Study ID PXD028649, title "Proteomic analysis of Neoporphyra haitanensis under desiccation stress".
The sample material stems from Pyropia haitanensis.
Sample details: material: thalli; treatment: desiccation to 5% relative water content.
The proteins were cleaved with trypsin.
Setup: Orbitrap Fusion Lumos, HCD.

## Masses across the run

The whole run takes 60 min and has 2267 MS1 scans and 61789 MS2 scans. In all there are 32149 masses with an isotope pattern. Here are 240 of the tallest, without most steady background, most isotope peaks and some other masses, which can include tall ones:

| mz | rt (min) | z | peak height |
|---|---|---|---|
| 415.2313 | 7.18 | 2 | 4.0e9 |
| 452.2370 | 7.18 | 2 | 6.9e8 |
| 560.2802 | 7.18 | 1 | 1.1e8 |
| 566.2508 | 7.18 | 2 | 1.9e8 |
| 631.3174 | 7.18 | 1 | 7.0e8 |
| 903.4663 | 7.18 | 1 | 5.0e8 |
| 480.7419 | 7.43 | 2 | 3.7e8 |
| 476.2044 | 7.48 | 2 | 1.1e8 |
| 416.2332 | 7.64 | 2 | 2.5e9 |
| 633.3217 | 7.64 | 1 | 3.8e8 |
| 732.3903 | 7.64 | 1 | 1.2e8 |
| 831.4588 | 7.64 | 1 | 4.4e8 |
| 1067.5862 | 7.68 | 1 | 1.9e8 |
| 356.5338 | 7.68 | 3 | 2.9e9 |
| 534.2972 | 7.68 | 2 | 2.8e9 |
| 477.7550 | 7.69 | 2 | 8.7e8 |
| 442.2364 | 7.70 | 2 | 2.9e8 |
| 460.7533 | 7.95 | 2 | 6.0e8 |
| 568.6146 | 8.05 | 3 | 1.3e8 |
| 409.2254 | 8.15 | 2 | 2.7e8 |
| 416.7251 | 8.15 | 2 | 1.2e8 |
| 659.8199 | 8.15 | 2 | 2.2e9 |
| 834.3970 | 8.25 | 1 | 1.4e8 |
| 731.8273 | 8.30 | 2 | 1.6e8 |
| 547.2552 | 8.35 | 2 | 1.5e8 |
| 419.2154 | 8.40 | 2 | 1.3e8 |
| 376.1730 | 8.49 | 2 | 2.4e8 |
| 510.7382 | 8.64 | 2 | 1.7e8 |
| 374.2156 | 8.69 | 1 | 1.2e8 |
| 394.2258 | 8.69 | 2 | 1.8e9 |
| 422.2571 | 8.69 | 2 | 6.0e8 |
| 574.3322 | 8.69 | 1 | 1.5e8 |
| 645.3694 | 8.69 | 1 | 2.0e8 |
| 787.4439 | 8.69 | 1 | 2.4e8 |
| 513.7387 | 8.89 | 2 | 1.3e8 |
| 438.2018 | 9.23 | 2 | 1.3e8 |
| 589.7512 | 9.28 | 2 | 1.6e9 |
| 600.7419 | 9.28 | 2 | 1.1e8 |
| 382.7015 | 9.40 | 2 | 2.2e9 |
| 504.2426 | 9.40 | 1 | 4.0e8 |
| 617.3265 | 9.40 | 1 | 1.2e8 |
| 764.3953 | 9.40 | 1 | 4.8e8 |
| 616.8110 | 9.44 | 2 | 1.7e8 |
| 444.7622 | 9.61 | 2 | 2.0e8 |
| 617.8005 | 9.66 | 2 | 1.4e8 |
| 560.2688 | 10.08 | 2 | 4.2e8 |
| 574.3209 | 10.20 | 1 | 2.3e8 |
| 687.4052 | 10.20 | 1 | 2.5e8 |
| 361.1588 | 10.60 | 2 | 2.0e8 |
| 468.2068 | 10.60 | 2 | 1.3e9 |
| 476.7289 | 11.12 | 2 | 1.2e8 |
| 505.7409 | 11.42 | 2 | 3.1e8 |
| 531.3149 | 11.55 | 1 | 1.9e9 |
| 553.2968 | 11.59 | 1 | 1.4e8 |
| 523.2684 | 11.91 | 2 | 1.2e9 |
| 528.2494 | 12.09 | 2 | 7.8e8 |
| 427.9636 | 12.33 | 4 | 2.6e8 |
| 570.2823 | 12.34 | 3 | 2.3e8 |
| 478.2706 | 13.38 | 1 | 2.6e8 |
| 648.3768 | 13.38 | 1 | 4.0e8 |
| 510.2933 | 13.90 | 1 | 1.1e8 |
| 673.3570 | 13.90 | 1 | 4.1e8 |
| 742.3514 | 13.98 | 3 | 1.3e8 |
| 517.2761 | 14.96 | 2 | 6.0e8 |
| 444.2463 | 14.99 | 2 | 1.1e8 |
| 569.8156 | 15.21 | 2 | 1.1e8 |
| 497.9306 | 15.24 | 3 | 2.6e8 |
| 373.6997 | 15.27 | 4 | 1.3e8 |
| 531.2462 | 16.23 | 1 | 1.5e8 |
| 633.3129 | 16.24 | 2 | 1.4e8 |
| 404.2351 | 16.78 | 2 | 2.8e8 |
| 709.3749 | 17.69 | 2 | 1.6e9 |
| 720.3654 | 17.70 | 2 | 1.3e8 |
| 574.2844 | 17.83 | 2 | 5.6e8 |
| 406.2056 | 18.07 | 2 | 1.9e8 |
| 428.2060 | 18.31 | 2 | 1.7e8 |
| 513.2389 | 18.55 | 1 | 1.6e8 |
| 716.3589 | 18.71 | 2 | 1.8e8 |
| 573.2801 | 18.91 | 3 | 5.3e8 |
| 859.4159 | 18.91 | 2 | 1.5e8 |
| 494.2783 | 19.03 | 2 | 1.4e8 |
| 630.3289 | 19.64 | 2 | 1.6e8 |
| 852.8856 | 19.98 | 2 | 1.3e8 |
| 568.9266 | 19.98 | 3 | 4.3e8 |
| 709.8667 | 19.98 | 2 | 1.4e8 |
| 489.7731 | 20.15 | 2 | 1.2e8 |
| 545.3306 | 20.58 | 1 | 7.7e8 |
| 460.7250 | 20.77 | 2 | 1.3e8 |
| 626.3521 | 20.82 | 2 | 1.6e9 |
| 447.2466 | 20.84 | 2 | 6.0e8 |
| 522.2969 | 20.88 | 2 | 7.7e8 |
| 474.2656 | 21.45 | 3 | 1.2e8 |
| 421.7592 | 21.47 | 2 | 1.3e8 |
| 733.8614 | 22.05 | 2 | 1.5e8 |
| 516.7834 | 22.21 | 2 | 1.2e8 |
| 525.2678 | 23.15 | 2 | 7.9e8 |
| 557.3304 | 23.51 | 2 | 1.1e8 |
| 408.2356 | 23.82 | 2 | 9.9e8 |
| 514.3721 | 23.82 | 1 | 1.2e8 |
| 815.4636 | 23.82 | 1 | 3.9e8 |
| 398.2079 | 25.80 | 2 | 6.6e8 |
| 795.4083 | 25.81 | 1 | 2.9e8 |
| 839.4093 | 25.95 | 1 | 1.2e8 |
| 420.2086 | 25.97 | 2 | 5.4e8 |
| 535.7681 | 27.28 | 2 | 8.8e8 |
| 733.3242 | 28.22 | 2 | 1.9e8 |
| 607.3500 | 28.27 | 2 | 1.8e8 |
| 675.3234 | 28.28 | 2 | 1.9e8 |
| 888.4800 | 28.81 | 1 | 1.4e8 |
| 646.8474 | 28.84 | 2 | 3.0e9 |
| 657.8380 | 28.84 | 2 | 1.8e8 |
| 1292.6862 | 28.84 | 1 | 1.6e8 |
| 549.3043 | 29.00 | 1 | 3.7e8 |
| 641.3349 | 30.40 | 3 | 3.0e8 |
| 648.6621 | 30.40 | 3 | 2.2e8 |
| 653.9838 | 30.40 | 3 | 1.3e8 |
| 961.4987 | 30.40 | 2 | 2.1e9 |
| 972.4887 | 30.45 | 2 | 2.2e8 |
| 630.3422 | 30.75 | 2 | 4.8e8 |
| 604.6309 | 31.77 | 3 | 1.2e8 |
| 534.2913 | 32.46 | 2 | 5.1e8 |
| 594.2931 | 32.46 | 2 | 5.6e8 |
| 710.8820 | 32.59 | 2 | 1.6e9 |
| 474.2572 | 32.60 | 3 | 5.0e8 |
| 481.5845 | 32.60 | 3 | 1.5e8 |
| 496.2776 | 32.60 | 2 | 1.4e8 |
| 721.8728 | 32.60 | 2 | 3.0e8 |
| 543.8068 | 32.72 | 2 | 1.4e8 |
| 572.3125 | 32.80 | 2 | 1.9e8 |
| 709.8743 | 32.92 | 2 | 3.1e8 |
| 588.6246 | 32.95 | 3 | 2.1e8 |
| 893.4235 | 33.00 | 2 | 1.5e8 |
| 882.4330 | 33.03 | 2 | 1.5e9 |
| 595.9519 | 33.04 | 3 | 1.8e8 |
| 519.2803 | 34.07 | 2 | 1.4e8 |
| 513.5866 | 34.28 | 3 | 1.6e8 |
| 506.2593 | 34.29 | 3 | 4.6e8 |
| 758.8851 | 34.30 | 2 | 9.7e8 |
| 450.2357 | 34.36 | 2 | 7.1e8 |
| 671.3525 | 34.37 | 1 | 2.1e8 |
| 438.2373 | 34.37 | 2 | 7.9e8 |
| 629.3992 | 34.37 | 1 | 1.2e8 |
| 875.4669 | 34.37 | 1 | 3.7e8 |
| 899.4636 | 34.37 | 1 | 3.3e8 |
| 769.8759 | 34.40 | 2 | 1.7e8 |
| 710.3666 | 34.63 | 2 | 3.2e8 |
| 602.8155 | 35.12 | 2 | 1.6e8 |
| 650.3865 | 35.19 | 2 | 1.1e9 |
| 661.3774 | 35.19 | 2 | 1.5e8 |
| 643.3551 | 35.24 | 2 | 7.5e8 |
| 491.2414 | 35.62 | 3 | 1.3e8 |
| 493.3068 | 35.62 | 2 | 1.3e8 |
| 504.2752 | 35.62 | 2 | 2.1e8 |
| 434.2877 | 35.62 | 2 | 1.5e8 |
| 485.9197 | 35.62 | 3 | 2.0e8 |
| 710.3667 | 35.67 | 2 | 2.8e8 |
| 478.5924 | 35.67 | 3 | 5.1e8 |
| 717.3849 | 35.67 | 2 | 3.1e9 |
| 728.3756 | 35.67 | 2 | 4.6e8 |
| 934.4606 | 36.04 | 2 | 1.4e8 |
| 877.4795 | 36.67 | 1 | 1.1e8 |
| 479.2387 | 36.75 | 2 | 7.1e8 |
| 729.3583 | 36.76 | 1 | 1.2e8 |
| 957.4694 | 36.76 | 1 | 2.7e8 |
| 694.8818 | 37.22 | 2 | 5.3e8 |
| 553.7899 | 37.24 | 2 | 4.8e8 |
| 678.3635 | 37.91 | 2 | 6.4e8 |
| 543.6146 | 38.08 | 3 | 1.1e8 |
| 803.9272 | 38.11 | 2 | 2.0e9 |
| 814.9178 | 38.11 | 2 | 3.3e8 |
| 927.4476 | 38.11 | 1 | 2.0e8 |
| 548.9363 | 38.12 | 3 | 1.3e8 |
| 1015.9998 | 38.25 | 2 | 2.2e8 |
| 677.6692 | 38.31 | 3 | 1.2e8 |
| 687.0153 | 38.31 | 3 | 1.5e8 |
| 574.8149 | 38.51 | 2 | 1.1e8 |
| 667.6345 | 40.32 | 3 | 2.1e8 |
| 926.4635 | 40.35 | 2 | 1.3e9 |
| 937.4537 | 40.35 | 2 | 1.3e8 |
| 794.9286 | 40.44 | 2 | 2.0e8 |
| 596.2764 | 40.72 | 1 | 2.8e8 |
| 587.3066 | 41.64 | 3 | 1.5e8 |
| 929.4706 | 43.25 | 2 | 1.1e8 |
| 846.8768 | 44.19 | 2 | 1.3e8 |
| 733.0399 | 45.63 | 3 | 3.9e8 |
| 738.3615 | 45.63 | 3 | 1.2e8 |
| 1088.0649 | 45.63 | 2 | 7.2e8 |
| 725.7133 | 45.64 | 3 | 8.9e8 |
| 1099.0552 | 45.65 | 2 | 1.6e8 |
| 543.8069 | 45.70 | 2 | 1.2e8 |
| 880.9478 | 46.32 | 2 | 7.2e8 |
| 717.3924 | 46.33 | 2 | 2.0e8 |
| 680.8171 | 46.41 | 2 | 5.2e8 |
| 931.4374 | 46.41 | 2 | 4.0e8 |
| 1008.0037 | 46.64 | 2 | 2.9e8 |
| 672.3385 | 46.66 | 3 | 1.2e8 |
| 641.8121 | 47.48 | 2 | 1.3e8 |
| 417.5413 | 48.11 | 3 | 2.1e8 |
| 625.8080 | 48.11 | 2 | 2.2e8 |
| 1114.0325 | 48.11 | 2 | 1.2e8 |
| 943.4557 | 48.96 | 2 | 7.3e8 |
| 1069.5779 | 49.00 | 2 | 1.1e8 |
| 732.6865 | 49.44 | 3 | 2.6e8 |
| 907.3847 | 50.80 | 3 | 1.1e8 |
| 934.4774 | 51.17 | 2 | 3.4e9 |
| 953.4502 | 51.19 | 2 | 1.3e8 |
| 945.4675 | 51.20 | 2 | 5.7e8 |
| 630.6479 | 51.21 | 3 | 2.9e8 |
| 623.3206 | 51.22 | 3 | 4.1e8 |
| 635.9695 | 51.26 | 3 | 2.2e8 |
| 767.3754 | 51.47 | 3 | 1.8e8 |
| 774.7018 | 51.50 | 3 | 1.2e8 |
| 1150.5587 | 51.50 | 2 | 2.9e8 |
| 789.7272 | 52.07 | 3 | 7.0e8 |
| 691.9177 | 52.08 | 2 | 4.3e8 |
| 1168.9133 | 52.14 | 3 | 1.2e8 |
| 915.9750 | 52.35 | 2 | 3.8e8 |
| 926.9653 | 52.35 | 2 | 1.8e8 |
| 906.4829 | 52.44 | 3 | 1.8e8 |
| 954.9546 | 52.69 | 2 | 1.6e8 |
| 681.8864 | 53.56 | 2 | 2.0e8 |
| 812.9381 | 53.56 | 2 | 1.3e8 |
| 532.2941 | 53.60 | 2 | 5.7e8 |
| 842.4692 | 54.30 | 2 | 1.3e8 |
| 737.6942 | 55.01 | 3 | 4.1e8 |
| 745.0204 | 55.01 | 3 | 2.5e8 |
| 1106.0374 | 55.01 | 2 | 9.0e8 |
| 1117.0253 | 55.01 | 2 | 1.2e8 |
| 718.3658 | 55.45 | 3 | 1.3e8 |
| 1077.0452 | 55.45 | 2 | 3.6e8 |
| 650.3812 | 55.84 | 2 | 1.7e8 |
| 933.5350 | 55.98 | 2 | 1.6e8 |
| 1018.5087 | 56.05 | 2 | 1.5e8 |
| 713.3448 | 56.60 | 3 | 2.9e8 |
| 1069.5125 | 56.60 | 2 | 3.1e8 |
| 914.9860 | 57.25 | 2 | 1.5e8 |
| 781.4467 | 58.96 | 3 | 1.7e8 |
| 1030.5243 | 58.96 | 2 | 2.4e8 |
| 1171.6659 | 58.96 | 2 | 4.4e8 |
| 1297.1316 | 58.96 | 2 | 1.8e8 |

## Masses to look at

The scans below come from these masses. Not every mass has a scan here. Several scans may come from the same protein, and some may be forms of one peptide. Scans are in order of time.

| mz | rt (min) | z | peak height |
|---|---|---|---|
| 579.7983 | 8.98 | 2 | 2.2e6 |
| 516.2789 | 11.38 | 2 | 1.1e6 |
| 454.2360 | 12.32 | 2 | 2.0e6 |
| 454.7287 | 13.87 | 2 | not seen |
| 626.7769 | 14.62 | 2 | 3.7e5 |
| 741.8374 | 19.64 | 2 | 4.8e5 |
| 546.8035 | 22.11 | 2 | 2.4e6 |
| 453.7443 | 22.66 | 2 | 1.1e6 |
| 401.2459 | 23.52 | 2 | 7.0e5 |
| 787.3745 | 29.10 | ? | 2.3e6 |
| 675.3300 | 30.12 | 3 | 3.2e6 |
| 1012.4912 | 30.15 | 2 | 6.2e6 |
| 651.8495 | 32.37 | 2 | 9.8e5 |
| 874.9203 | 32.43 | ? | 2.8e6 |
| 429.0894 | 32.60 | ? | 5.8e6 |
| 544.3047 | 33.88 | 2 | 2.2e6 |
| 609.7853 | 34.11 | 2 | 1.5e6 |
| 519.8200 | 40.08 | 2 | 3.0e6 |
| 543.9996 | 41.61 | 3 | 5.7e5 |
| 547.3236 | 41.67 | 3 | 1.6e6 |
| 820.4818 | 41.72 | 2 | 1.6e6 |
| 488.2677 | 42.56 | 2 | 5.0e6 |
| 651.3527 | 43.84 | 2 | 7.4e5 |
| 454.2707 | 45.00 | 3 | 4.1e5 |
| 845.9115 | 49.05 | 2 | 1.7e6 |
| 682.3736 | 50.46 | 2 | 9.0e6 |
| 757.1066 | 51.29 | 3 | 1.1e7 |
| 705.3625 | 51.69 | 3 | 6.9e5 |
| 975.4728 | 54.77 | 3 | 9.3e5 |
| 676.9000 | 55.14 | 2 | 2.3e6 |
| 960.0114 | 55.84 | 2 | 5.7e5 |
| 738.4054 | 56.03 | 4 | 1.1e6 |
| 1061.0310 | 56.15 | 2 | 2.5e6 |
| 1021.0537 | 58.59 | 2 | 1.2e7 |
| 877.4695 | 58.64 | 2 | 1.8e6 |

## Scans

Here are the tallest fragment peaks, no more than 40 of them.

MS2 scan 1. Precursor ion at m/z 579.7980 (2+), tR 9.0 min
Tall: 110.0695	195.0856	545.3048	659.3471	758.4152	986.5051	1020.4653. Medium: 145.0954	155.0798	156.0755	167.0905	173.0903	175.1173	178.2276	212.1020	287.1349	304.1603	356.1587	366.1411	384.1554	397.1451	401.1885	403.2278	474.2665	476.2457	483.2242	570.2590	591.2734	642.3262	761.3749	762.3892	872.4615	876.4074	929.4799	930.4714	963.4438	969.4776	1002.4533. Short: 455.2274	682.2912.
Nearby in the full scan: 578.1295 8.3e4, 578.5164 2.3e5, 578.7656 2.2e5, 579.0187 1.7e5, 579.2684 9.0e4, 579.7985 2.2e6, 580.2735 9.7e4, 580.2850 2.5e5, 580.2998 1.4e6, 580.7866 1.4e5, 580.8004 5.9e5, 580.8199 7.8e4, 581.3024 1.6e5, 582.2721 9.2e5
Fragment assignments:
m/z 175.12: y1
m/z 304.16: y2
m/z 403.23: y3
m/z 474.27: y4
m/z 545.30: y5
m/z 659.35: y6
m/z 758.42: y7
m/z 872.46: y8
m/z 929.48: y9
m/z 986.51: y10
m/z 173.09: b2
m/z 287.13: b4
m/z 642.33: y6-NH3
m/z 969.48: y10-NH3
m/z 155.08: b2-H2O
m/z 212.10: b3-H2O
m/z 384.16: b5-NH3
m/z 483.22: b6-NH3
m/z 145.10: a2
Putative IDs:
* ATGGNVNAAVER, probability 99%
Source protein: Uncharacterized protein (I4F81_001853, A0ACC3BNC6, Pyropia yezoensis)

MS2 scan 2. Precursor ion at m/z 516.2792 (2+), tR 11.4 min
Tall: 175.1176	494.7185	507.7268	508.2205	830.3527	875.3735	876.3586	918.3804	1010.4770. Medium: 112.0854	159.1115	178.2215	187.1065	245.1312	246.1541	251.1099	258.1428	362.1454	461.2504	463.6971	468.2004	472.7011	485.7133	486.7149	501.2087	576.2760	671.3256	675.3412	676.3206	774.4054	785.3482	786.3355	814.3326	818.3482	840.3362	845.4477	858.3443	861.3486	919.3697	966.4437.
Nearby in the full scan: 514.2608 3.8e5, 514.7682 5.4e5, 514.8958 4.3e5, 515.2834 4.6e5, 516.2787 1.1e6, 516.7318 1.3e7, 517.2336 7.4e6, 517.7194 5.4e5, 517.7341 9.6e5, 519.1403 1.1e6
Fragment assignments:
m/z 175.12: y1
m/z 246.15: y2
m/z 576.28: y6
m/z 675.34: y7
m/z 774.41: y8
m/z 845.45: y9
m/z 187.11: b2
m/z 258.14: b3
m/z 159.11: a2
m/z 112.09: R-NH3 immonium
Putative IDs:
* SVAVVDGSAAR, probability 99%
Source protein: Uncharacterized protein (I4F81_008183, A0ACC3C5T5, Pyropia yezoensis)

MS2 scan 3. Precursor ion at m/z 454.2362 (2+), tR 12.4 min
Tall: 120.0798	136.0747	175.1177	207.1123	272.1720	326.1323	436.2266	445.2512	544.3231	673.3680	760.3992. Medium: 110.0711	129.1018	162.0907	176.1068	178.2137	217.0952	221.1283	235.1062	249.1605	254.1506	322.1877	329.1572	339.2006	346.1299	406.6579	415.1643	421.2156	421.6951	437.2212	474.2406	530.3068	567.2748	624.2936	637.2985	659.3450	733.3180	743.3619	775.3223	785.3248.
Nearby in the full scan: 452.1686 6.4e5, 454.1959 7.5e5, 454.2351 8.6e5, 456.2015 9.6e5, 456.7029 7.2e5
Fragment assignments:
m/z 175.12: y1
m/z 445.25: y4
m/z 544.32: y5
m/z 673.37: y6
m/z 760.40: y7
m/z 235.11: b2
m/z 329.16: y3-NH3
m/z 743.36: y7-NH3
m/z 217.10: b2-H2O
m/z 207.11: a2
m/z 120.08: F immonium
Putative IDs:
* FSEVVNGR, probability 98%
Source protein: Uncharacterized protein (I4F81_012592, A0ACC3CJ46, Pyropia yezoensis)

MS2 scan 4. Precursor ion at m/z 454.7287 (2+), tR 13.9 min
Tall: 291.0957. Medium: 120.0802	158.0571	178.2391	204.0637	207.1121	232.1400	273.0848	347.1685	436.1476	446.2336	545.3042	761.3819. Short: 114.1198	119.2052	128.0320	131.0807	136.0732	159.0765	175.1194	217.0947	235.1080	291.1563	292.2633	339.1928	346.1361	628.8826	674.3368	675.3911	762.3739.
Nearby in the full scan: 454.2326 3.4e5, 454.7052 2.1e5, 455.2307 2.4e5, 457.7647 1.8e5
Against scan 3, this peptide measures about 0.99 Da heavier. The peaks in common include scan 3's b2 and y1. Moved by the same mass: that scan's y4 to 446.23, y5 to 545.30, y6 to 674.34, y7 to 761.38.
Fragment assignments:
m/z 175.12: y1
m/z 232.14: y2
m/z 347.17: y3
m/z 446.23: y4
m/z 545.30: y5
m/z 674.34: y6
m/z 761.38: y7
m/z 235.11: b2
m/z 217.09: b2-H2O
m/z 346.14: b3-H2O
m/z 207.11: a2
m/z 120.08: F immonium
Putative IDs:
* FSEVVN[Deamidated]GR, probability 99%
Source protein: Uncharacterized protein (I4F81_012592, A0ACC3CJ46, Pyropia yezoensis)

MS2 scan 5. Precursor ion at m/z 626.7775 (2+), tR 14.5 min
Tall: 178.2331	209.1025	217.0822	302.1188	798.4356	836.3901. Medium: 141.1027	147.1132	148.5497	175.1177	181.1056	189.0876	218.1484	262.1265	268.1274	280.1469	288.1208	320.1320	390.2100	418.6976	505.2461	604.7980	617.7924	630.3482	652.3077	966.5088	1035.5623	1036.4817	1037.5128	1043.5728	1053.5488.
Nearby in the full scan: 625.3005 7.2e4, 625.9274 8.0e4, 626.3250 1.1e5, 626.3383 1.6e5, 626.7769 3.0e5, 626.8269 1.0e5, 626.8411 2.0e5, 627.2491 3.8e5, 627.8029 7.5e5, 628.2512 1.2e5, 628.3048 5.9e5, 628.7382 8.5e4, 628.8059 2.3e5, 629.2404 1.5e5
Fragment assignments:
m/z 175.12: y1
m/z 390.21: y4
m/z 505.25: y5
m/z 652.31: y6
m/z 836.39: y8
m/z 418.70: y8^2
m/z 1036.48: y10
m/z 217.08: b2
m/z 288.12: b3
m/z 189.09: a2
Putative IDs:
* SEAEPSFDSAGR, probability 99%
Source protein: Uncharacterized protein (I4F81_008183, A0ACC3C5T5, Pyropia yezoensis)

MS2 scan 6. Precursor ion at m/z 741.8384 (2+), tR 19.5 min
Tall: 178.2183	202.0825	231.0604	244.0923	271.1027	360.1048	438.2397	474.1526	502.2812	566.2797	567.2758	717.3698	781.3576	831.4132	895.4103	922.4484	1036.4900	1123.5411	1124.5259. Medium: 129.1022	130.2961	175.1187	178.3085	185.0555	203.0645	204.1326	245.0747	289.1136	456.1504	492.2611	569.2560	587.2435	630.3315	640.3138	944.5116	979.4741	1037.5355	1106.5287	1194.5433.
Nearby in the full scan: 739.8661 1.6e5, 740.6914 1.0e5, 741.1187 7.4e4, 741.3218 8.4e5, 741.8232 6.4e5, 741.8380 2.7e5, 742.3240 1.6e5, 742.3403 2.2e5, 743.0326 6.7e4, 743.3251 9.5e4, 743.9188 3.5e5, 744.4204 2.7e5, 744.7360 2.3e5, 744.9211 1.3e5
Fragment assignments:
m/z 204.13: y2
m/z 438.24: y4
m/z 640.31: y6
m/z 922.45: y9
m/z 979.47: y10
m/z 1036.49: y11
m/z 1123.54: y12
m/z 1194.54: y13
m/z 202.08: b2
m/z 289.11: b3
m/z 129.10: y1-H2O
m/z 185.06: b2-NH3
m/z 271.10: b3-H2O
Putative IDs:
* SNSASGGPGQAMSFGK, probability 99%
Source protein: a variant or close relative of ATP-dependent zinc metalloprotease FtsH (ftsH, Q1XDF9, Pyropia yezoensis)

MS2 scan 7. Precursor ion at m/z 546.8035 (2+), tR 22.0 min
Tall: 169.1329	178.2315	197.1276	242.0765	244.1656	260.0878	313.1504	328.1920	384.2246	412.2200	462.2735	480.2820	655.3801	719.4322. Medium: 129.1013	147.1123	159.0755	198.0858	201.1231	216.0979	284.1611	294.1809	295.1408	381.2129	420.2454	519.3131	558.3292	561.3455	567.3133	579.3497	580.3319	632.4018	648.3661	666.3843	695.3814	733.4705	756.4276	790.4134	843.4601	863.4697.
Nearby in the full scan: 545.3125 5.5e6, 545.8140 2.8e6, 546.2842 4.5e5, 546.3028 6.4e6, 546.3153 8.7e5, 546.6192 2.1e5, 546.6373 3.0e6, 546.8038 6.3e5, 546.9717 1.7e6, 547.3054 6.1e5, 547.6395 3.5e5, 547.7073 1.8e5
Fragment assignments:
m/z 147.11: y1
m/z 420.25: y4
m/z 519.31: y5
m/z 632.40: y6
m/z 719.43: y7
m/z 260.09: b3
m/z 129.10: y1-H2O
m/z 201.12: y2-NH3
m/z 242.08: b3-H2O
Putative IDs:
* GSDISIVTTAK selected as M+1, probability 99%
Source protein: Large ribosomal subunit protein uL5c (rpl5, M9PQP8, Pyropia haitanensis)

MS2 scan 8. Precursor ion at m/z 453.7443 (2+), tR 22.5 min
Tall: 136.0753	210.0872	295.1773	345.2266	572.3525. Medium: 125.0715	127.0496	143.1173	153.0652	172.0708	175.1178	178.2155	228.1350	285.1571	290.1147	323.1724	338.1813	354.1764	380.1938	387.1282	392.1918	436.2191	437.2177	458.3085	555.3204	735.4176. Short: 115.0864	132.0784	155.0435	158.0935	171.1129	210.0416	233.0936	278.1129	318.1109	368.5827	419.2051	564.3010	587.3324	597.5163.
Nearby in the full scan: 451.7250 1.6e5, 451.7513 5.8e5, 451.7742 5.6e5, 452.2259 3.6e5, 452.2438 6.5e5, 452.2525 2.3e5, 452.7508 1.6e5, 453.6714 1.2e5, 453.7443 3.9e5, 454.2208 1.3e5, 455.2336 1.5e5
Fragment assignments:
m/z 175.12: y1
m/z 345.23: y3
m/z 458.31: y4
m/z 572.35: y5
m/z 735.42: y6
m/z 172.07: b2
m/z 158.09: y1-NH3
m/z 555.32: y5-NH3
m/z 155.04: b2-NH3
m/z 318.11: b3-NH3
m/z 285.16: int. NLG
m/z 136.08: Y immonium
Putative IDs:
* GNYNLGLR, probability 98%
Source protein: Large ribosomal subunit protein uL5c (rpl5, M9PQP8, Pyropia haitanensis)

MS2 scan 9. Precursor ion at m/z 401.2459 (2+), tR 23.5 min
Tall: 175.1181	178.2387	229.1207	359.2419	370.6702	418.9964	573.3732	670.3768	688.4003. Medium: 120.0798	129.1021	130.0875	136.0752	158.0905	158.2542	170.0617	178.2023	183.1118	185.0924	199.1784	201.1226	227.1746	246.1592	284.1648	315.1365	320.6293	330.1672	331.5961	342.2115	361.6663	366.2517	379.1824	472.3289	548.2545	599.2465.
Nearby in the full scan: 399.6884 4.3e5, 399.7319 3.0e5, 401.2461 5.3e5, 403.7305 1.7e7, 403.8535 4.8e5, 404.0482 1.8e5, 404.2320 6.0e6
Fragment assignments:
m/z 175.12: y1
m/z 246.16: y2
m/z 359.24: y3
m/z 472.33: y4
m/z 573.37: y5
m/z 688.40: y6
m/z 229.12: b2
m/z 330.17: b3
m/z 158.09: y1-NH3
m/z 342.21: y3-NH3
m/z 670.38: y6-H2O
m/z 201.12: a2
m/z 227.17: int. IL
Putative IDs:
* IDTILAR, probability 99%
Source protein: Uncharacterized protein (I4F81_004308, A0ACC3BUZ6, Pyropia yezoensis)

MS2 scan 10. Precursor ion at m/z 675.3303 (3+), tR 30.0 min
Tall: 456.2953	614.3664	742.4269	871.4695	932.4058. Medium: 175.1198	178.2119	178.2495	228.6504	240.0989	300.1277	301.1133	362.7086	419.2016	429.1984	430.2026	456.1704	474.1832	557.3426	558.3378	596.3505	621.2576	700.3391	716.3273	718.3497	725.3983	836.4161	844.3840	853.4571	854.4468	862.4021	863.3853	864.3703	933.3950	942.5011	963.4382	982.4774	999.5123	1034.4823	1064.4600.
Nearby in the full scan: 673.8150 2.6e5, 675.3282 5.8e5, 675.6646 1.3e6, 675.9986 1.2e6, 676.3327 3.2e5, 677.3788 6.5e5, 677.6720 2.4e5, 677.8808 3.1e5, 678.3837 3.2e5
Fragment assignments:
m/z 175.12: y1
m/z 456.30: y4
m/z 228.65: y4^2
m/z 557.34: y5
m/z 614.37: y6
m/z 742.43: y7
m/z 871.47: y8
m/z 942.50: y9
m/z 999.51: y10
m/z 718.35: b7
m/z 862.40: b9
m/z 596.35: y6-H2O
m/z 725.40: y7-NH3
m/z 362.71: y7-H2O^2
m/z 853.46: y8-H2O
m/z 854.45: y8-NH3
m/z 700.34: b7-H2O
m/z 844.38: b9-H2O
m/z 1064.46: b11-H2O
Putative IDs:
* LGTPEGYSGYGAEQGTPALR, probability 99%
Source protein: Uncharacterized protein (I4F81_006830, A0ACC3C2U9, Pyropia yezoensis)

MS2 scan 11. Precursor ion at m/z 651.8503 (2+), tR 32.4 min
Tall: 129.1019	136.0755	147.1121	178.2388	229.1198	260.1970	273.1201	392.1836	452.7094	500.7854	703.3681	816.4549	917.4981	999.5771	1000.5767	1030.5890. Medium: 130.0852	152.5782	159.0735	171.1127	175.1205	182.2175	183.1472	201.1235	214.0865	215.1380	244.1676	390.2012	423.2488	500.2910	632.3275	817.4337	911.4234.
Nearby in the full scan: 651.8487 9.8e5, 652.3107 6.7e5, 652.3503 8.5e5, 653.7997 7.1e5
Fragment assignments:
m/z 147.11: y1
m/z 632.33: y5
m/z 703.37: y6
m/z 816.45: y7
m/z 917.50: y8
m/z 1030.59: y9
m/z 159.07: b2
m/z 273.12: b3
m/z 129.10: y1-H2O
m/z 130.09: y1-NH3
Putative IDs:
* TGNLTLAQDLEK, probability 99%
Source protein: Probable ATP-dependent transporter ycf16 (ycf16, M9PR56, Pyropia haitanensis)

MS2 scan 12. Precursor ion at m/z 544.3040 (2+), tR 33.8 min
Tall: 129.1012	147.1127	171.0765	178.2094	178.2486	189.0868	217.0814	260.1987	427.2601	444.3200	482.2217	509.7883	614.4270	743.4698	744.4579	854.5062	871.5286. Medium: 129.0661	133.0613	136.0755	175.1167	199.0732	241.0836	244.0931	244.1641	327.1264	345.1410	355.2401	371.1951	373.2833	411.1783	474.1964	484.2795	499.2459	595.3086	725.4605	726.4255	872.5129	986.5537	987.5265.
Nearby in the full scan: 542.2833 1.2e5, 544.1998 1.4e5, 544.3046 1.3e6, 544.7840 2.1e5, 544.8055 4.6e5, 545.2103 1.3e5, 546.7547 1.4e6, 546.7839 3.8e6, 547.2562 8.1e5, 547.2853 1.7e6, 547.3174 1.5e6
Fragment assignments:
m/z 147.11: y1
m/z 260.20: y2
m/z 373.28: y3
m/z 444.32: y4
m/z 614.43: y6
m/z 743.47: y7
m/z 871.53: y8
m/z 986.55: y9
m/z 217.08: b2
m/z 345.14: b3
m/z 129.10: y1-H2O
m/z 725.46: y7-H2O
m/z 854.51: y8-NH3
m/z 427.26: y8-H2O^2
m/z 199.07: b2-H2O
m/z 327.13: b3-H2O
m/z 189.09: a2
m/z 244.09: int. DQ
m/z 371.20: int. EGLA
Putative IDs:
* TDQEGLALLK, probability 99%
Source protein: Large ribosomal subunit protein uL5c (rpl5, M9PQP8, Pyropia haitanensis)

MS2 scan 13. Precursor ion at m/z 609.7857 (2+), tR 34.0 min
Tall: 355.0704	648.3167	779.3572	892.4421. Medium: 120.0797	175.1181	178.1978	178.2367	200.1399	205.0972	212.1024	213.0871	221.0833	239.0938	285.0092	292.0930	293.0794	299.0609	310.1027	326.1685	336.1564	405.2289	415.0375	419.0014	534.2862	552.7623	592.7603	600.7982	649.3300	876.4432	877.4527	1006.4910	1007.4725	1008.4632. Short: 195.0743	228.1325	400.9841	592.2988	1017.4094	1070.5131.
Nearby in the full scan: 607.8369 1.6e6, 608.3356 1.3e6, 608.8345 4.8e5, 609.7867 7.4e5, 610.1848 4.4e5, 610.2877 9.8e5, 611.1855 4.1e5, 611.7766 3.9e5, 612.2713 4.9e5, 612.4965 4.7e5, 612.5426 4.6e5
Fragment assignments:
m/z 175.12: y1
m/z 405.23: y3
m/z 648.32: y5
m/z 779.36: y6
m/z 892.44: y7
m/z 1007.47: y8
m/z 552.76: y9^2
m/z 212.10: b2
m/z 195.07: b2-NH3
m/z 310.10: b3-NH3
Putative IDs:
* NPDLMNEMVR, probability 99%
Source protein: Uncharacterized protein (I4F81_001853, A0ACC3BNC6, Pyropia yezoensis)

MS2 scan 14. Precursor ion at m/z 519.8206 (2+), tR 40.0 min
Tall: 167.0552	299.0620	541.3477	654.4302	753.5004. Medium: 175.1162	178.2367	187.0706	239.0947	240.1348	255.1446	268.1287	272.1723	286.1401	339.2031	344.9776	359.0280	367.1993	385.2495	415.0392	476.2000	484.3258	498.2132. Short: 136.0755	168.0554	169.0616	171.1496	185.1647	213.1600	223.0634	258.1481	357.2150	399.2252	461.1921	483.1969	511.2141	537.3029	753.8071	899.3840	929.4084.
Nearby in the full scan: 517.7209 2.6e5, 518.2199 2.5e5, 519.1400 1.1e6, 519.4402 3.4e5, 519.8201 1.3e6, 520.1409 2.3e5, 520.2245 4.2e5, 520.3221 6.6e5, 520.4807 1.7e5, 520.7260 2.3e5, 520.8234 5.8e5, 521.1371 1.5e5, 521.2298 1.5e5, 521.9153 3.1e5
Fragment assignments:
m/z 175.12: y1
m/z 272.17: y2
m/z 484.33: y4
m/z 541.35: y5
m/z 654.43: y6
m/z 753.50: y7
m/z 187.07: b2
m/z 286.14: b3
m/z 255.14: y2-NH3
m/z 169.06: b2-H2O
m/z 268.13: b3-H2O
m/z 367.20: b4-H2O
m/z 537.30: b6-H2O
m/z 258.15: a3
m/z 185.16: int. VL-CO
m/z 213.16: int. VL
Putative IDs:
* EGVVLGVIPR, probability 99%
Source protein: Uncharacterized protein (I4F81_001577, A0ACC3BN13, Pyropia yezoensis)

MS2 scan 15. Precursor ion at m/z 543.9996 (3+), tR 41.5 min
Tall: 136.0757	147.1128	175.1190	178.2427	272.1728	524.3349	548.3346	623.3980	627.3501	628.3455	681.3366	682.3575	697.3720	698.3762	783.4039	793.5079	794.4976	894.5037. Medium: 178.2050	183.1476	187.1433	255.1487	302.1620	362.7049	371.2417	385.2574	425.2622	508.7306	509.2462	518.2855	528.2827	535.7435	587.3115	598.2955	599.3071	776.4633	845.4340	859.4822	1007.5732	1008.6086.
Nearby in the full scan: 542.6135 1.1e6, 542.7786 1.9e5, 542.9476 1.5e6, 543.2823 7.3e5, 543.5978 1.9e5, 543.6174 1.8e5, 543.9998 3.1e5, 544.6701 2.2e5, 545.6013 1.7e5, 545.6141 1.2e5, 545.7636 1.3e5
Fragment assignments:
m/z 175.12: y1
m/z 425.26: y3
m/z 524.33: y4
m/z 623.40: y5
m/z 793.51: y7
m/z 528.28: b4
m/z 627.35: b5
m/z 362.70: b6^2
m/z 894.50: b8
m/z 1007.57: b9
m/z 776.46: y7-NH3
m/z 371.24: a3
Putative IDs:
* IREEVPIGIVVHLR, probability 99%
Source protein: Large ribosomal subunit protein uL5c (rpl5, M9PQP8, Pyropia haitanensis)

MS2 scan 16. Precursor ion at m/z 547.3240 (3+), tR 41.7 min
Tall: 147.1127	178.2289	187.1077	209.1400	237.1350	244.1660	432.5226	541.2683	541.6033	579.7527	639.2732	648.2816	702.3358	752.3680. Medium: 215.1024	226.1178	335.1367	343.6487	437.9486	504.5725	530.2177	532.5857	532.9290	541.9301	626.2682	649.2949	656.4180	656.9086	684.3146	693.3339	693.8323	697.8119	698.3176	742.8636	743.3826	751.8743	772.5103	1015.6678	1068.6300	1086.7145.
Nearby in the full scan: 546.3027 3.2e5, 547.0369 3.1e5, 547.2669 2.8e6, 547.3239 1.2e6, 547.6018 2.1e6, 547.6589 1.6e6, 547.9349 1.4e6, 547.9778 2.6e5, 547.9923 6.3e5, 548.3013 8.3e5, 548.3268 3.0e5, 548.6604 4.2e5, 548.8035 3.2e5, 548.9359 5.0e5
Fragment assignments:
m/z 147.11: y1
m/z 244.17: y2
m/z 1015.67: y9
m/z 1086.71: y10
m/z 656.42: y12^2
m/z 215.10: b2
m/z 187.11: a2
Putative IDs:
* DVNPQAPVHILVIPK, probability 90%
Source protein: Uncharacterized protein (I4F81_010981, A0ACC3CEH5, Pyropia yezoensis)

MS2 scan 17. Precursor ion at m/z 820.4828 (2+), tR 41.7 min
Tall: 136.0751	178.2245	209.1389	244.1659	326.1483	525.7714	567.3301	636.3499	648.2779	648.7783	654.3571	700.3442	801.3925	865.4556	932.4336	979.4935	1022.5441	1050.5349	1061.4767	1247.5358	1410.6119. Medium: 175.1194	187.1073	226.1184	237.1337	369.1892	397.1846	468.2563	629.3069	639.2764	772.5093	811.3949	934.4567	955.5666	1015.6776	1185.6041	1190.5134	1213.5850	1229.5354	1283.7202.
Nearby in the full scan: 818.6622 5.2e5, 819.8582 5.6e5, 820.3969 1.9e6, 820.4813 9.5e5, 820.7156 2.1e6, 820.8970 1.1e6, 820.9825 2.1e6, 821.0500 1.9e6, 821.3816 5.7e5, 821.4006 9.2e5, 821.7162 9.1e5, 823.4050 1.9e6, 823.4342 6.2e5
Fragment assignments:
m/z 244.17: y2
m/z 1015.68: y9
m/z 1283.72: b12
m/z 187.11: a2
Putative IDs:
* DVNPQAPVHILVIPK, probability 60%
Source protein: Uncharacterized protein (I4F81_010981, A0ACC3CEH5, Pyropia yezoensis), if the peptide is right

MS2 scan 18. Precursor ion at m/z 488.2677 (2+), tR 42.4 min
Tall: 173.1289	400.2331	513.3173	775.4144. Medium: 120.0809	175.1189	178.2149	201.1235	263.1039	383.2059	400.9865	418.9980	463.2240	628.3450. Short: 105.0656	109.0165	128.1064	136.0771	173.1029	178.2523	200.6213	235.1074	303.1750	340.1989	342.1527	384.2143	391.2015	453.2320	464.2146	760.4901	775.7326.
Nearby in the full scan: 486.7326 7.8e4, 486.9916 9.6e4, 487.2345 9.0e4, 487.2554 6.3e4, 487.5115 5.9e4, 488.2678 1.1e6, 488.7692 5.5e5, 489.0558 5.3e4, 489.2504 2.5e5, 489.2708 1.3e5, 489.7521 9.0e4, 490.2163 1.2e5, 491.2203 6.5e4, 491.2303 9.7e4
Fragment assignments:
m/z 175.12: y1
m/z 303.18: y3
m/z 400.23: y4
m/z 200.62: y4^2
m/z 513.32: y5
m/z 628.35: y6
m/z 775.41: y7
m/z 201.12: b2
m/z 463.22: b4
m/z 383.21: y4-NH3
m/z 173.13: a2
m/z 235.11: int. FD-CO
m/z 263.10: int. FD
m/z 120.08: F immonium
Putative IDs:
* SIFDIPGAR, probability 99%
Source protein: Uncharacterized protein (I4F81_006830, A0ACC3C2U9, Pyropia yezoensis)

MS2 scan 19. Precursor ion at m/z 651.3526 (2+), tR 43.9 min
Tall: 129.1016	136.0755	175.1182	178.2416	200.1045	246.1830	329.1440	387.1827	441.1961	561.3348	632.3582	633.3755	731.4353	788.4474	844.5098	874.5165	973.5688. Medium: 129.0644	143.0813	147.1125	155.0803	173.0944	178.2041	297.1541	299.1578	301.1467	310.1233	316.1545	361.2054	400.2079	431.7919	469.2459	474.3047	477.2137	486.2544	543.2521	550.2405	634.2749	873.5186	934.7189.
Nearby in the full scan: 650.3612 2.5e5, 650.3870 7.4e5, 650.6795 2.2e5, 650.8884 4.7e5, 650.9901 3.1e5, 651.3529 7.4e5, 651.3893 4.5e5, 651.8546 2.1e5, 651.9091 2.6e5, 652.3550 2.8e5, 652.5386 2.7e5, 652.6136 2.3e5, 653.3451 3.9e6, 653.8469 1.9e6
Fragment assignments:
m/z 147.11: y1
m/z 246.18: y2
m/z 361.21: y3
m/z 561.33: y5
m/z 632.36: y6
m/z 731.44: y7
m/z 844.51: y8
m/z 973.57: y9
m/z 129.06: b2
m/z 200.10: b3
m/z 329.14: b4
m/z 129.10: y1-H2O
Putative IDs:
* AGAEELVASLDVK, probability 99%
Source protein: Uncharacterized protein (I4F81_002435, A0ACC3BQ26, Pyropia yezoensis)

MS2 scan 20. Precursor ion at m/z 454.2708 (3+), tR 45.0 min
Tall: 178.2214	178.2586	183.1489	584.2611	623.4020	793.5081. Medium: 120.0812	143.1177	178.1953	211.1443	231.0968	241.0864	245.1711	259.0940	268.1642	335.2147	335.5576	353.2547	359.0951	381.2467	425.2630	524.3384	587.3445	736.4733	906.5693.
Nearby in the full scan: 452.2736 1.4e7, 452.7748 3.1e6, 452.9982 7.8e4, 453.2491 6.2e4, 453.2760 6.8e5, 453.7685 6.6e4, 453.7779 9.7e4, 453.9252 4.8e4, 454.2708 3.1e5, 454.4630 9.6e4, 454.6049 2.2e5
Against scan 15, the neutral mass is about 269.19 Da lighter. Shared peaks include that scan's y3, y4, y5 and y7. Shifted by that mass: scan 15's b4 to 259.09 (b2 here).
Fragment assignments:
m/z 425.26: y3
m/z 524.34: y4
m/z 623.40: y5
m/z 793.51: y7
m/z 259.09: b2
m/z 241.09: b2-H2O
m/z 231.10: a2
Putative IDs:
* EEVPIGIVVHLR, probability 99%
Source protein: Large ribosomal subunit protein uL5c (rpl5, M9PQP8, Pyropia haitanensis)

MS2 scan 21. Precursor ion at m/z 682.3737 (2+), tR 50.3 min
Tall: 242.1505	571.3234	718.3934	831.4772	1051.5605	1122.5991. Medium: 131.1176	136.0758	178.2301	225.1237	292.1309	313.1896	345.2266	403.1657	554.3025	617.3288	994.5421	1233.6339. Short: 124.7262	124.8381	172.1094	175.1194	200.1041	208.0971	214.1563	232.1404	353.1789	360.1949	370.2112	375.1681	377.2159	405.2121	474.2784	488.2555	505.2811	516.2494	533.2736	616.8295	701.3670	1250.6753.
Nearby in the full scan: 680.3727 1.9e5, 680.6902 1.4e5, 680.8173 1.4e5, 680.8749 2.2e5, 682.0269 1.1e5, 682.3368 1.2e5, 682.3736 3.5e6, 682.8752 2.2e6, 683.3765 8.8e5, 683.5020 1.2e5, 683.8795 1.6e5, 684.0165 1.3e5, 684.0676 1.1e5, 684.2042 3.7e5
Fragment assignments:
m/z 175.12: y1
m/z 232.14: y2
m/z 345.23: y3
m/z 571.32: y5
m/z 718.39: y6
m/z 831.48: y7
m/z 994.54: y8
m/z 1051.56: y9
m/z 1122.60: y10
m/z 1250.68: y11
m/z 242.15: b2
m/z 313.19: b3
m/z 370.21: b4
m/z 533.27: b5
m/z 554.30: y5-NH3
m/z 701.37: y6-NH3
m/z 1233.63: y11-NH3
m/z 616.83: y11-H2O^2
m/z 617.33: y11-NH3^2
m/z 225.12: b2-NH3
m/z 353.18: b4-NH3
m/z 516.25: b5-NH3
m/z 214.16: a2
m/z 505.28: a5
m/z 172.11: int. QA-CO
m/z 200.10: int. QA
m/z 292.13: int. AGY
m/z 136.08: Y immonium
Putative IDs:
* LQAGYLFPEIGR, probability 99%
Source protein: Uncharacterized protein (I4F81_006830, A0ACC3C2U9, Pyropia yezoensis)

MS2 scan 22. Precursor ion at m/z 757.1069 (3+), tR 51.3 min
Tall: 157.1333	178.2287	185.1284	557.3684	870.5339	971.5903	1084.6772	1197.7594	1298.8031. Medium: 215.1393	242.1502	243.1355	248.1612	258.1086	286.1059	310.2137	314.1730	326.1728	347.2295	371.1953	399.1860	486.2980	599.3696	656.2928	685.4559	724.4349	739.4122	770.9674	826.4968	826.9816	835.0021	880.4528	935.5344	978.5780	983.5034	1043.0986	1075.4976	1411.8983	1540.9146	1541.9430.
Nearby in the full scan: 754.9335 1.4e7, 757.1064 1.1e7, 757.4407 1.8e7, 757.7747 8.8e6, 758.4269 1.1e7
Fragment assignments:
m/z 248.16: y2
m/z 347.23: y3
m/z 557.37: y5
m/z 685.46: y6
m/z 870.53: y8
m/z 971.59: y9
m/z 486.30: y9^2
m/z 1084.68: y10
m/z 1197.76: y11
m/z 1298.80: y12
m/z 1411.90: y13
m/z 1540.91: y14
m/z 770.97: y14^2
m/z 835.00: y15^2
m/z 978.58: y18^2
m/z 1043.10: y19^2
m/z 185.13: b2
m/z 314.17: b3
m/z 826.50: y15-NH3^2
m/z 157.13: a2
m/z 215.14: int. LT
m/z 242.15: int. IQ
m/z 243.14: int. LE
m/z 258.11: int. QE
m/z 310.21: int. PIV
m/z 371.20: int. IQE
Putative IDs:
* ALESSIQELTLITGQKPIVTK, probability 99%
Source protein: Large ribosomal subunit protein uL5c (rpl5, M9PQP8, Pyropia haitanensis)

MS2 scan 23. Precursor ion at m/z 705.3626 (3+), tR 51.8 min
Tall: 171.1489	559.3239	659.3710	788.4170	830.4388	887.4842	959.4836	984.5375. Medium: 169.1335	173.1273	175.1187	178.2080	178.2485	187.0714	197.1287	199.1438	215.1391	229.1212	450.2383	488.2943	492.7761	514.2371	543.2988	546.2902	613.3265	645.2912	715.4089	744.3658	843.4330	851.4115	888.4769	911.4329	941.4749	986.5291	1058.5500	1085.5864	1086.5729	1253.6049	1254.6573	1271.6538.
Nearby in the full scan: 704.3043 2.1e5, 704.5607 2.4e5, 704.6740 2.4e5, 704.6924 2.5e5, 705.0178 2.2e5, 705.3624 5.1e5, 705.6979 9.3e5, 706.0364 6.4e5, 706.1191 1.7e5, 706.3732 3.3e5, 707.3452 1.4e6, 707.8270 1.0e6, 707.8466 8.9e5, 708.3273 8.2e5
Fragment assignments: -
Putative IDs: unknown

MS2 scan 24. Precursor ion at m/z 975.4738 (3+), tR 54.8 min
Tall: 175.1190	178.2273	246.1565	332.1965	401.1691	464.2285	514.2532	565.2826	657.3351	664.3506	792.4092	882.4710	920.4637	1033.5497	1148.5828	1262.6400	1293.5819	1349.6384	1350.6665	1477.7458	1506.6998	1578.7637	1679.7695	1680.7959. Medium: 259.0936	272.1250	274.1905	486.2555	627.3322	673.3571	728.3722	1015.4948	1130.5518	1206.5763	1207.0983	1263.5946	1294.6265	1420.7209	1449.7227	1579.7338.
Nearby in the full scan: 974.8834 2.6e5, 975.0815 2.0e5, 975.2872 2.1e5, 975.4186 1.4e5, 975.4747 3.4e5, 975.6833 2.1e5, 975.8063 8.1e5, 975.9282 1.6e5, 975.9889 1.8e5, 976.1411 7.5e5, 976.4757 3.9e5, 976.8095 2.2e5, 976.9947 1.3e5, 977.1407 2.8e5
Fragment assignments:
m/z 175.12: y1
m/z 246.16: y2
m/z 464.23: y4
m/z 565.28: y5
m/z 664.35: y6
m/z 792.41: y7
m/z 920.46: y8
m/z 1033.55: y9
m/z 1148.58: y10
m/z 1262.64: y11
m/z 1349.64: y12
m/z 1578.76: y15
m/z 1679.77: y16
m/z 272.13: b3
m/z 401.17: b4
m/z 514.25: b5
m/z 627.33: b6
m/z 1130.55: y10-H2O
m/z 486.26: a5
m/z 259.09: int. EE
Putative IDs:
* AAEEIIFGDAEVTTGASNDLQQVTSMAR, probability 99%
Source protein: ATP-dependent zinc metalloprotease FtsH (ftsH, Q1XDF9, Pyropia yezoensis)

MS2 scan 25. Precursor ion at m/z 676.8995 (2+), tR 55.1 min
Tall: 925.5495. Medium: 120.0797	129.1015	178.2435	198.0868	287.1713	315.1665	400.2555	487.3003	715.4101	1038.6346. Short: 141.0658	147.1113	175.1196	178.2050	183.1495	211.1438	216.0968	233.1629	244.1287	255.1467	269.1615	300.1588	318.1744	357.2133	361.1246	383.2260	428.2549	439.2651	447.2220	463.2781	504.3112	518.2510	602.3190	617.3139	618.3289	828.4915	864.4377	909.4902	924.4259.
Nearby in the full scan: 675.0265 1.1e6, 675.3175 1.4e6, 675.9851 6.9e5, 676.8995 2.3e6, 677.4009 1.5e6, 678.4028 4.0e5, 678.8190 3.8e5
Fragment assignments:
m/z 175.12: y1
m/z 487.30: y4
m/z 602.32: y5
m/z 715.41: y6
m/z 828.49: y7
m/z 925.55: y8
m/z 463.28: y8^2
m/z 1038.63: y9
m/z 216.10: b3
m/z 315.17: b4
m/z 428.25: b5
m/z 141.07: b2-H2O
m/z 198.09: b3-H2O
m/z 287.17: a4
m/z 400.26: a5
m/z 183.15: int. IP-CO
m/z 211.14: int. IP
m/z 244.13: int. SGV
m/z 300.16: int. DLA
m/z 357.21: int. SGVI
Putative IDs:
* ASGVIPLLDLAQR, probability 99%
Source protein: Uncharacterized protein (I4F81_004308, A0ACC3BUZ6, Pyropia yezoensis)

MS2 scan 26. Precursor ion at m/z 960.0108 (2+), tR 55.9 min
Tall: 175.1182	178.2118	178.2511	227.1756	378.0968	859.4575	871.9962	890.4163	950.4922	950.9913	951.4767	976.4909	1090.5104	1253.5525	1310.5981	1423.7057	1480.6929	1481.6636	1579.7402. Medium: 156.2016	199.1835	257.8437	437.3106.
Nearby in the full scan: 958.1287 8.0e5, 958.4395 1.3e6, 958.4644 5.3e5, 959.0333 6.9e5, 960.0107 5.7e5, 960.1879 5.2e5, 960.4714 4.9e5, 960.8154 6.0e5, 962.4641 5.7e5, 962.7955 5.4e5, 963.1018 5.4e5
Fragment assignments:
m/z 175.12: y1
m/z 890.42: y8
m/z 1090.51: y10
m/z 1253.55: y11
m/z 1310.60: y12
m/z 1480.69: y14
m/z 1579.74: y15
m/z 227.18: b2
m/z 199.18: a2
m/z 950.99: prec-H2O^2
Putative IDs:
* LLLVGIGYEADVVESADR, probability 90%
Source protein: Uncharacterized protein (I4F81_001577, A0ACC3BN13, Pyropia yezoensis)

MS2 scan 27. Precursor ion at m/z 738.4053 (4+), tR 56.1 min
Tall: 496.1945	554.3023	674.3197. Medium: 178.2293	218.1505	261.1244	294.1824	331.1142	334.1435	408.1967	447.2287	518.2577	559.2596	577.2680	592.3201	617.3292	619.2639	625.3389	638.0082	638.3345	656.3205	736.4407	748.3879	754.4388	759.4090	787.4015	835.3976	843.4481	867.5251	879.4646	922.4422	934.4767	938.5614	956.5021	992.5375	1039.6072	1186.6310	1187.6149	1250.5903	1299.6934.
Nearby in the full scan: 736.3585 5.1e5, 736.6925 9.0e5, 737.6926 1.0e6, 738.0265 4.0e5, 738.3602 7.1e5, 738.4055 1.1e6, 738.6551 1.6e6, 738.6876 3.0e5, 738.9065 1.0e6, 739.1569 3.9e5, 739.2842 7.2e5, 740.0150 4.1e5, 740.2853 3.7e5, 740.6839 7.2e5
Fragment assignments: -
Putative IDs: none found

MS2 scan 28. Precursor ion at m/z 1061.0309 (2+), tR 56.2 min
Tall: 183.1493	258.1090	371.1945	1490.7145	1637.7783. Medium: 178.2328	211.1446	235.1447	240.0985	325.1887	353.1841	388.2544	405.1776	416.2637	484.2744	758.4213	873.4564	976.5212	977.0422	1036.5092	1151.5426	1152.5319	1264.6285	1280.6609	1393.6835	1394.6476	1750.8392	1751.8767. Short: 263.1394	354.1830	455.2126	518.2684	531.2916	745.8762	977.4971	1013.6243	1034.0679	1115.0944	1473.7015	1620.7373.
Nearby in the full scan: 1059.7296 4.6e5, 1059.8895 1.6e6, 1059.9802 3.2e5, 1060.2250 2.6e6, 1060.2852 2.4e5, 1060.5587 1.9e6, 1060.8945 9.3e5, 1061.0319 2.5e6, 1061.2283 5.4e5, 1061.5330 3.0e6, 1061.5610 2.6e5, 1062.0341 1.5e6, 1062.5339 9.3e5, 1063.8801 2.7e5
Fragment assignments:
m/z 416.26: y3
m/z 531.29: y4
m/z 758.42: y6
m/z 873.46: y7
m/z 1036.51: y8
m/z 1151.54: y9
m/z 1264.63: y10
m/z 1393.68: y11
m/z 1490.71: y12
m/z 745.88: y12^2
m/z 1637.78: y13
m/z 1750.84: y14
m/z 258.11: b2
m/z 371.19: b3
m/z 484.27: b4
m/z 1473.70: y12-NH3
m/z 1620.74: y13-NH3
m/z 240.10: b2-H2O
m/z 353.18: b3-H2O
m/z 455.21: int. PEID
Putative IDs:
* EQLIFPEIDYDNIDQIR, probability 99%
Source protein: Large ribosomal subunit protein uL5c (rpl5, M9PQP8, Pyropia haitanensis)

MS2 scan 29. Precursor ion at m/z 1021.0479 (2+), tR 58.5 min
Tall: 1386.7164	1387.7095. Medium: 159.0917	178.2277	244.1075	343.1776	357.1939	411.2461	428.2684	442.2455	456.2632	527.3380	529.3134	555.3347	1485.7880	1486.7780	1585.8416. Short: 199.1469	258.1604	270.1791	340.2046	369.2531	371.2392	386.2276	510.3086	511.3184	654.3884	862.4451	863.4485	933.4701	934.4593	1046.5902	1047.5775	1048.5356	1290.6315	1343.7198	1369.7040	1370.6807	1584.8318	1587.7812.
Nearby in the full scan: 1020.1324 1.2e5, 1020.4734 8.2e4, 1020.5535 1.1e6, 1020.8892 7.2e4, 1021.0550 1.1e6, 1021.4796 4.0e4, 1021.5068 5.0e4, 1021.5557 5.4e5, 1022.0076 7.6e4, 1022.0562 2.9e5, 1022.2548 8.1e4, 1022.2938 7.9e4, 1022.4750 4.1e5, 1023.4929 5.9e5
Fragment assignments:
m/z 371.24: y3
m/z 529.31: y5
m/z 862.45: y8
m/z 933.47: y9
m/z 1290.63: y12
m/z 1387.71: y13
m/z 1486.78: y14
m/z 1585.84: y15
m/z 357.19: b3
m/z 456.26: b4
m/z 555.33: b5
m/z 654.39: b6
m/z 1369.70: y13-H2O
m/z 1370.68: y13-NH3
m/z 428.27: a4
m/z 527.34: a5
m/z 199.15: int. VV
m/z 244.11: int. GW
m/z 343.18: int. GWV
m/z 442.25: int. GWVV
m/z 159.09: W immonium
Putative IDs:
* LGWVVVPN[Deamidated]ELAFADGTPVR, probability 90%
Source protein: Uncharacterized protein (I4F81_006830, A0ACC3C2U9, Pyropia yezoensis)

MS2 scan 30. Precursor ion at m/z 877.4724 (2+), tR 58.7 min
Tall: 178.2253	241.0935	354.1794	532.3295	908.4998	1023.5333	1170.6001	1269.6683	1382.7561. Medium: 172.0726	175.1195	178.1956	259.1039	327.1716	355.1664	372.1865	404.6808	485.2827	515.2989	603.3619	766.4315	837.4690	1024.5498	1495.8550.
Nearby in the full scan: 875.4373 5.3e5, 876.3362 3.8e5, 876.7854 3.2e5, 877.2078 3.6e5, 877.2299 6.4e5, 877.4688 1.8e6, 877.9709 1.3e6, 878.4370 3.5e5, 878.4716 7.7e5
Fragment assignments:
m/z 175.12: y1
m/z 532.33: y4
m/z 603.36: y5
m/z 766.43: y6
m/z 837.47: y7
m/z 908.50: y8
m/z 1023.53: y9
m/z 1170.60: y10
m/z 1269.67: y11
m/z 1382.76: y12
m/z 1495.86: y13
m/z 172.07: b2
m/z 259.10: b3
m/z 372.19: b4
m/z 485.28: b5
m/z 515.30: y4-NH3
m/z 241.09: b3-H2O
m/z 354.18: b4-H2O
m/z 355.17: b4-NH3
Putative IDs:
* NGSIIVFDAAYAPFIR, probability 99%
Source protein: Uncharacterized protein (I4F81_006830, A0ACC3C2U9, Pyropia yezoensis)

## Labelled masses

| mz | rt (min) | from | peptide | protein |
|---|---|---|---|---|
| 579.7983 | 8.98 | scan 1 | ATGGNVNAAVER | Uncharacterized protein (A0ACC3BNC6) |
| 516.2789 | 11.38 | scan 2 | SVAVVDGSAAR | Uncharacterized protein (A0ACC3C5T5) |
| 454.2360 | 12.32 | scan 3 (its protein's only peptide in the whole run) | FSEVVNGR | Uncharacterized protein (A0ACC3CJ46) (rests on one peptide) |
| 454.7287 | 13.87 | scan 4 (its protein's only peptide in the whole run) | FSEVVN[Deamidated]GR | Uncharacterized protein (A0ACC3CJ46) (rests on one peptide) |
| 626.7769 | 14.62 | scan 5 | SEAEPSFDSAGR | Uncharacterized protein (A0ACC3C5T5) |
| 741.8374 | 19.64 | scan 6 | SNSASGGPGQAMSFGK | a variant or close relative of ftsH |
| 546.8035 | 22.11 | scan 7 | GSDISIVTTAK selected as M+1 | rpl5 |
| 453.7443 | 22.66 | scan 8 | GNYNLGLR | rpl5 |
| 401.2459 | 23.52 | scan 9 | IDTILAR | Uncharacterized protein (A0ACC3BUZ6) |
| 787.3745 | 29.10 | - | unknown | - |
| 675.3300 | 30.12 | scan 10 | LGTPEGYSGYGAEQGTPALR | Uncharacterized protein (A0ACC3C2U9) |
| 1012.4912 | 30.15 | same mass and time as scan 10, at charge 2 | LGTPEGYSGYGAEQGTPALR | Uncharacterized protein (A0ACC3C2U9) |
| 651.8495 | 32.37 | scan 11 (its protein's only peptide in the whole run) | TGNLTLAQDLEK | ycf16 (rests on one peptide) |
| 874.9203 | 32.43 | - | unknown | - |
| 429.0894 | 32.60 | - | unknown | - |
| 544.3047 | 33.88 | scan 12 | TDQEGLALLK | rpl5 |
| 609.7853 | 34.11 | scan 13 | NPDLMNEMVR | Uncharacterized protein (A0ACC3BNC6) |
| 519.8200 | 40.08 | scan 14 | EGVVLGVIPR | Uncharacterized protein (A0ACC3BN13) |
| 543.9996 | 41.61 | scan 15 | IREEVPIGIVVHLR | rpl5 |
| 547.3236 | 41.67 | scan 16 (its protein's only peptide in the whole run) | DVNPQAPVHILVIPK | Uncharacterized protein (A0ACC3CEH5) (rests on one peptide) |
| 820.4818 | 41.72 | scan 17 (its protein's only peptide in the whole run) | DVNPQAPVHILVIPK (uncertain) | Uncharacterized protein (A0ACC3CEH5), if the peptide is right (rests on one peptide) |
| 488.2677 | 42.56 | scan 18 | SIFDIPGAR | Uncharacterized protein (A0ACC3C2U9) |
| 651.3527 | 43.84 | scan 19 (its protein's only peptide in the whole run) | AGAEELVASLDVK | Uncharacterized protein (A0ACC3BQ26) (rests on one peptide) |
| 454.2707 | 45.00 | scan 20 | EEVPIGIVVHLR | rpl5 |
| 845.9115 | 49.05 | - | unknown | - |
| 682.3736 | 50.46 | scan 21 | LQAGYLFPEIGR | Uncharacterized protein (A0ACC3C2U9) |
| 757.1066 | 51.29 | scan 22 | ALESSIQELTLITGQKPIVTK | rpl5 |
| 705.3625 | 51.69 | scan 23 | unknown | - |
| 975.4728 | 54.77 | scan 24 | AAEEIIFGDAEVTTGASNDLQQVTSMAR | ftsH |
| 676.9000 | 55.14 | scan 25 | ASGVIPLLDLAQR | Uncharacterized protein (A0ACC3BUZ6) |
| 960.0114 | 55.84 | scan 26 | LLLVGIGYEADVVESADR | Uncharacterized protein (A0ACC3BN13) |
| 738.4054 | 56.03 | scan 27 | unknown | - |
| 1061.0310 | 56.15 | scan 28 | EQLIFPEIDYDNIDQIR | rpl5 |
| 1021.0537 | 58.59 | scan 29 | LGWVVVPN[Deamidated]ELAFADGTPVR | Uncharacterized protein (A0ACC3C2U9) |
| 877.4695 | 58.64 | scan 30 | NGSIIVFDAAYAPFIR | Uncharacterized protein (A0ACC3C2U9) |

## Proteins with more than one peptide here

- Scans 1 and 13: 2 peptides of Uncharacterized protein (I4F81_001853, A0ACC3BNC6, Pyropia yezoensis). These scans cover residues 258-267 and 605-616 of its 624 residues.
- Scans 2 and 5: 2 peptides of Uncharacterized protein (I4F81_008183, A0ACC3C5T5, Pyropia yezoensis). These scans cover residues 80-91 and 358-368 of its 527 residues.
- Scans 6 and 24: 2 peptides of ATP-dependent zinc metalloprotease FtsH (ftsH, Q1XDF9, Pyropia yezoensis) or of its close relatives.
- Scans 7, 8, 12, 15, 20, 22 and 28: 7 peptides of Large ribosomal subunit protein uL5c (rpl5, M9PQP8, Pyropia haitanensis). These scans cover residues 48-68, 78-91 and 125-170 of its 179 residues.
- Scans 9 and 25: 2 peptides of Uncharacterized protein (I4F81_004308, A0ACC3BUZ6, Pyropia yezoensis). These scans cover residues 109-115 and 122-134 of its 301 residues.
- Scans 10, 18, 21, 29 and 30: 5 peptides of Uncharacterized protein (I4F81_006830, A0ACC3C2U9, Pyropia yezoensis). These scans cover residues 56-67, 108-127, 252-267, 274-282 and 302-320 of its 454 residues.
- Scans 14 and 26: 2 peptides of Uncharacterized protein (I4F81_001577, A0ACC3BN13, Pyropia yezoensis). These scans cover residues 168-177 and 219-236 of its 476 residues.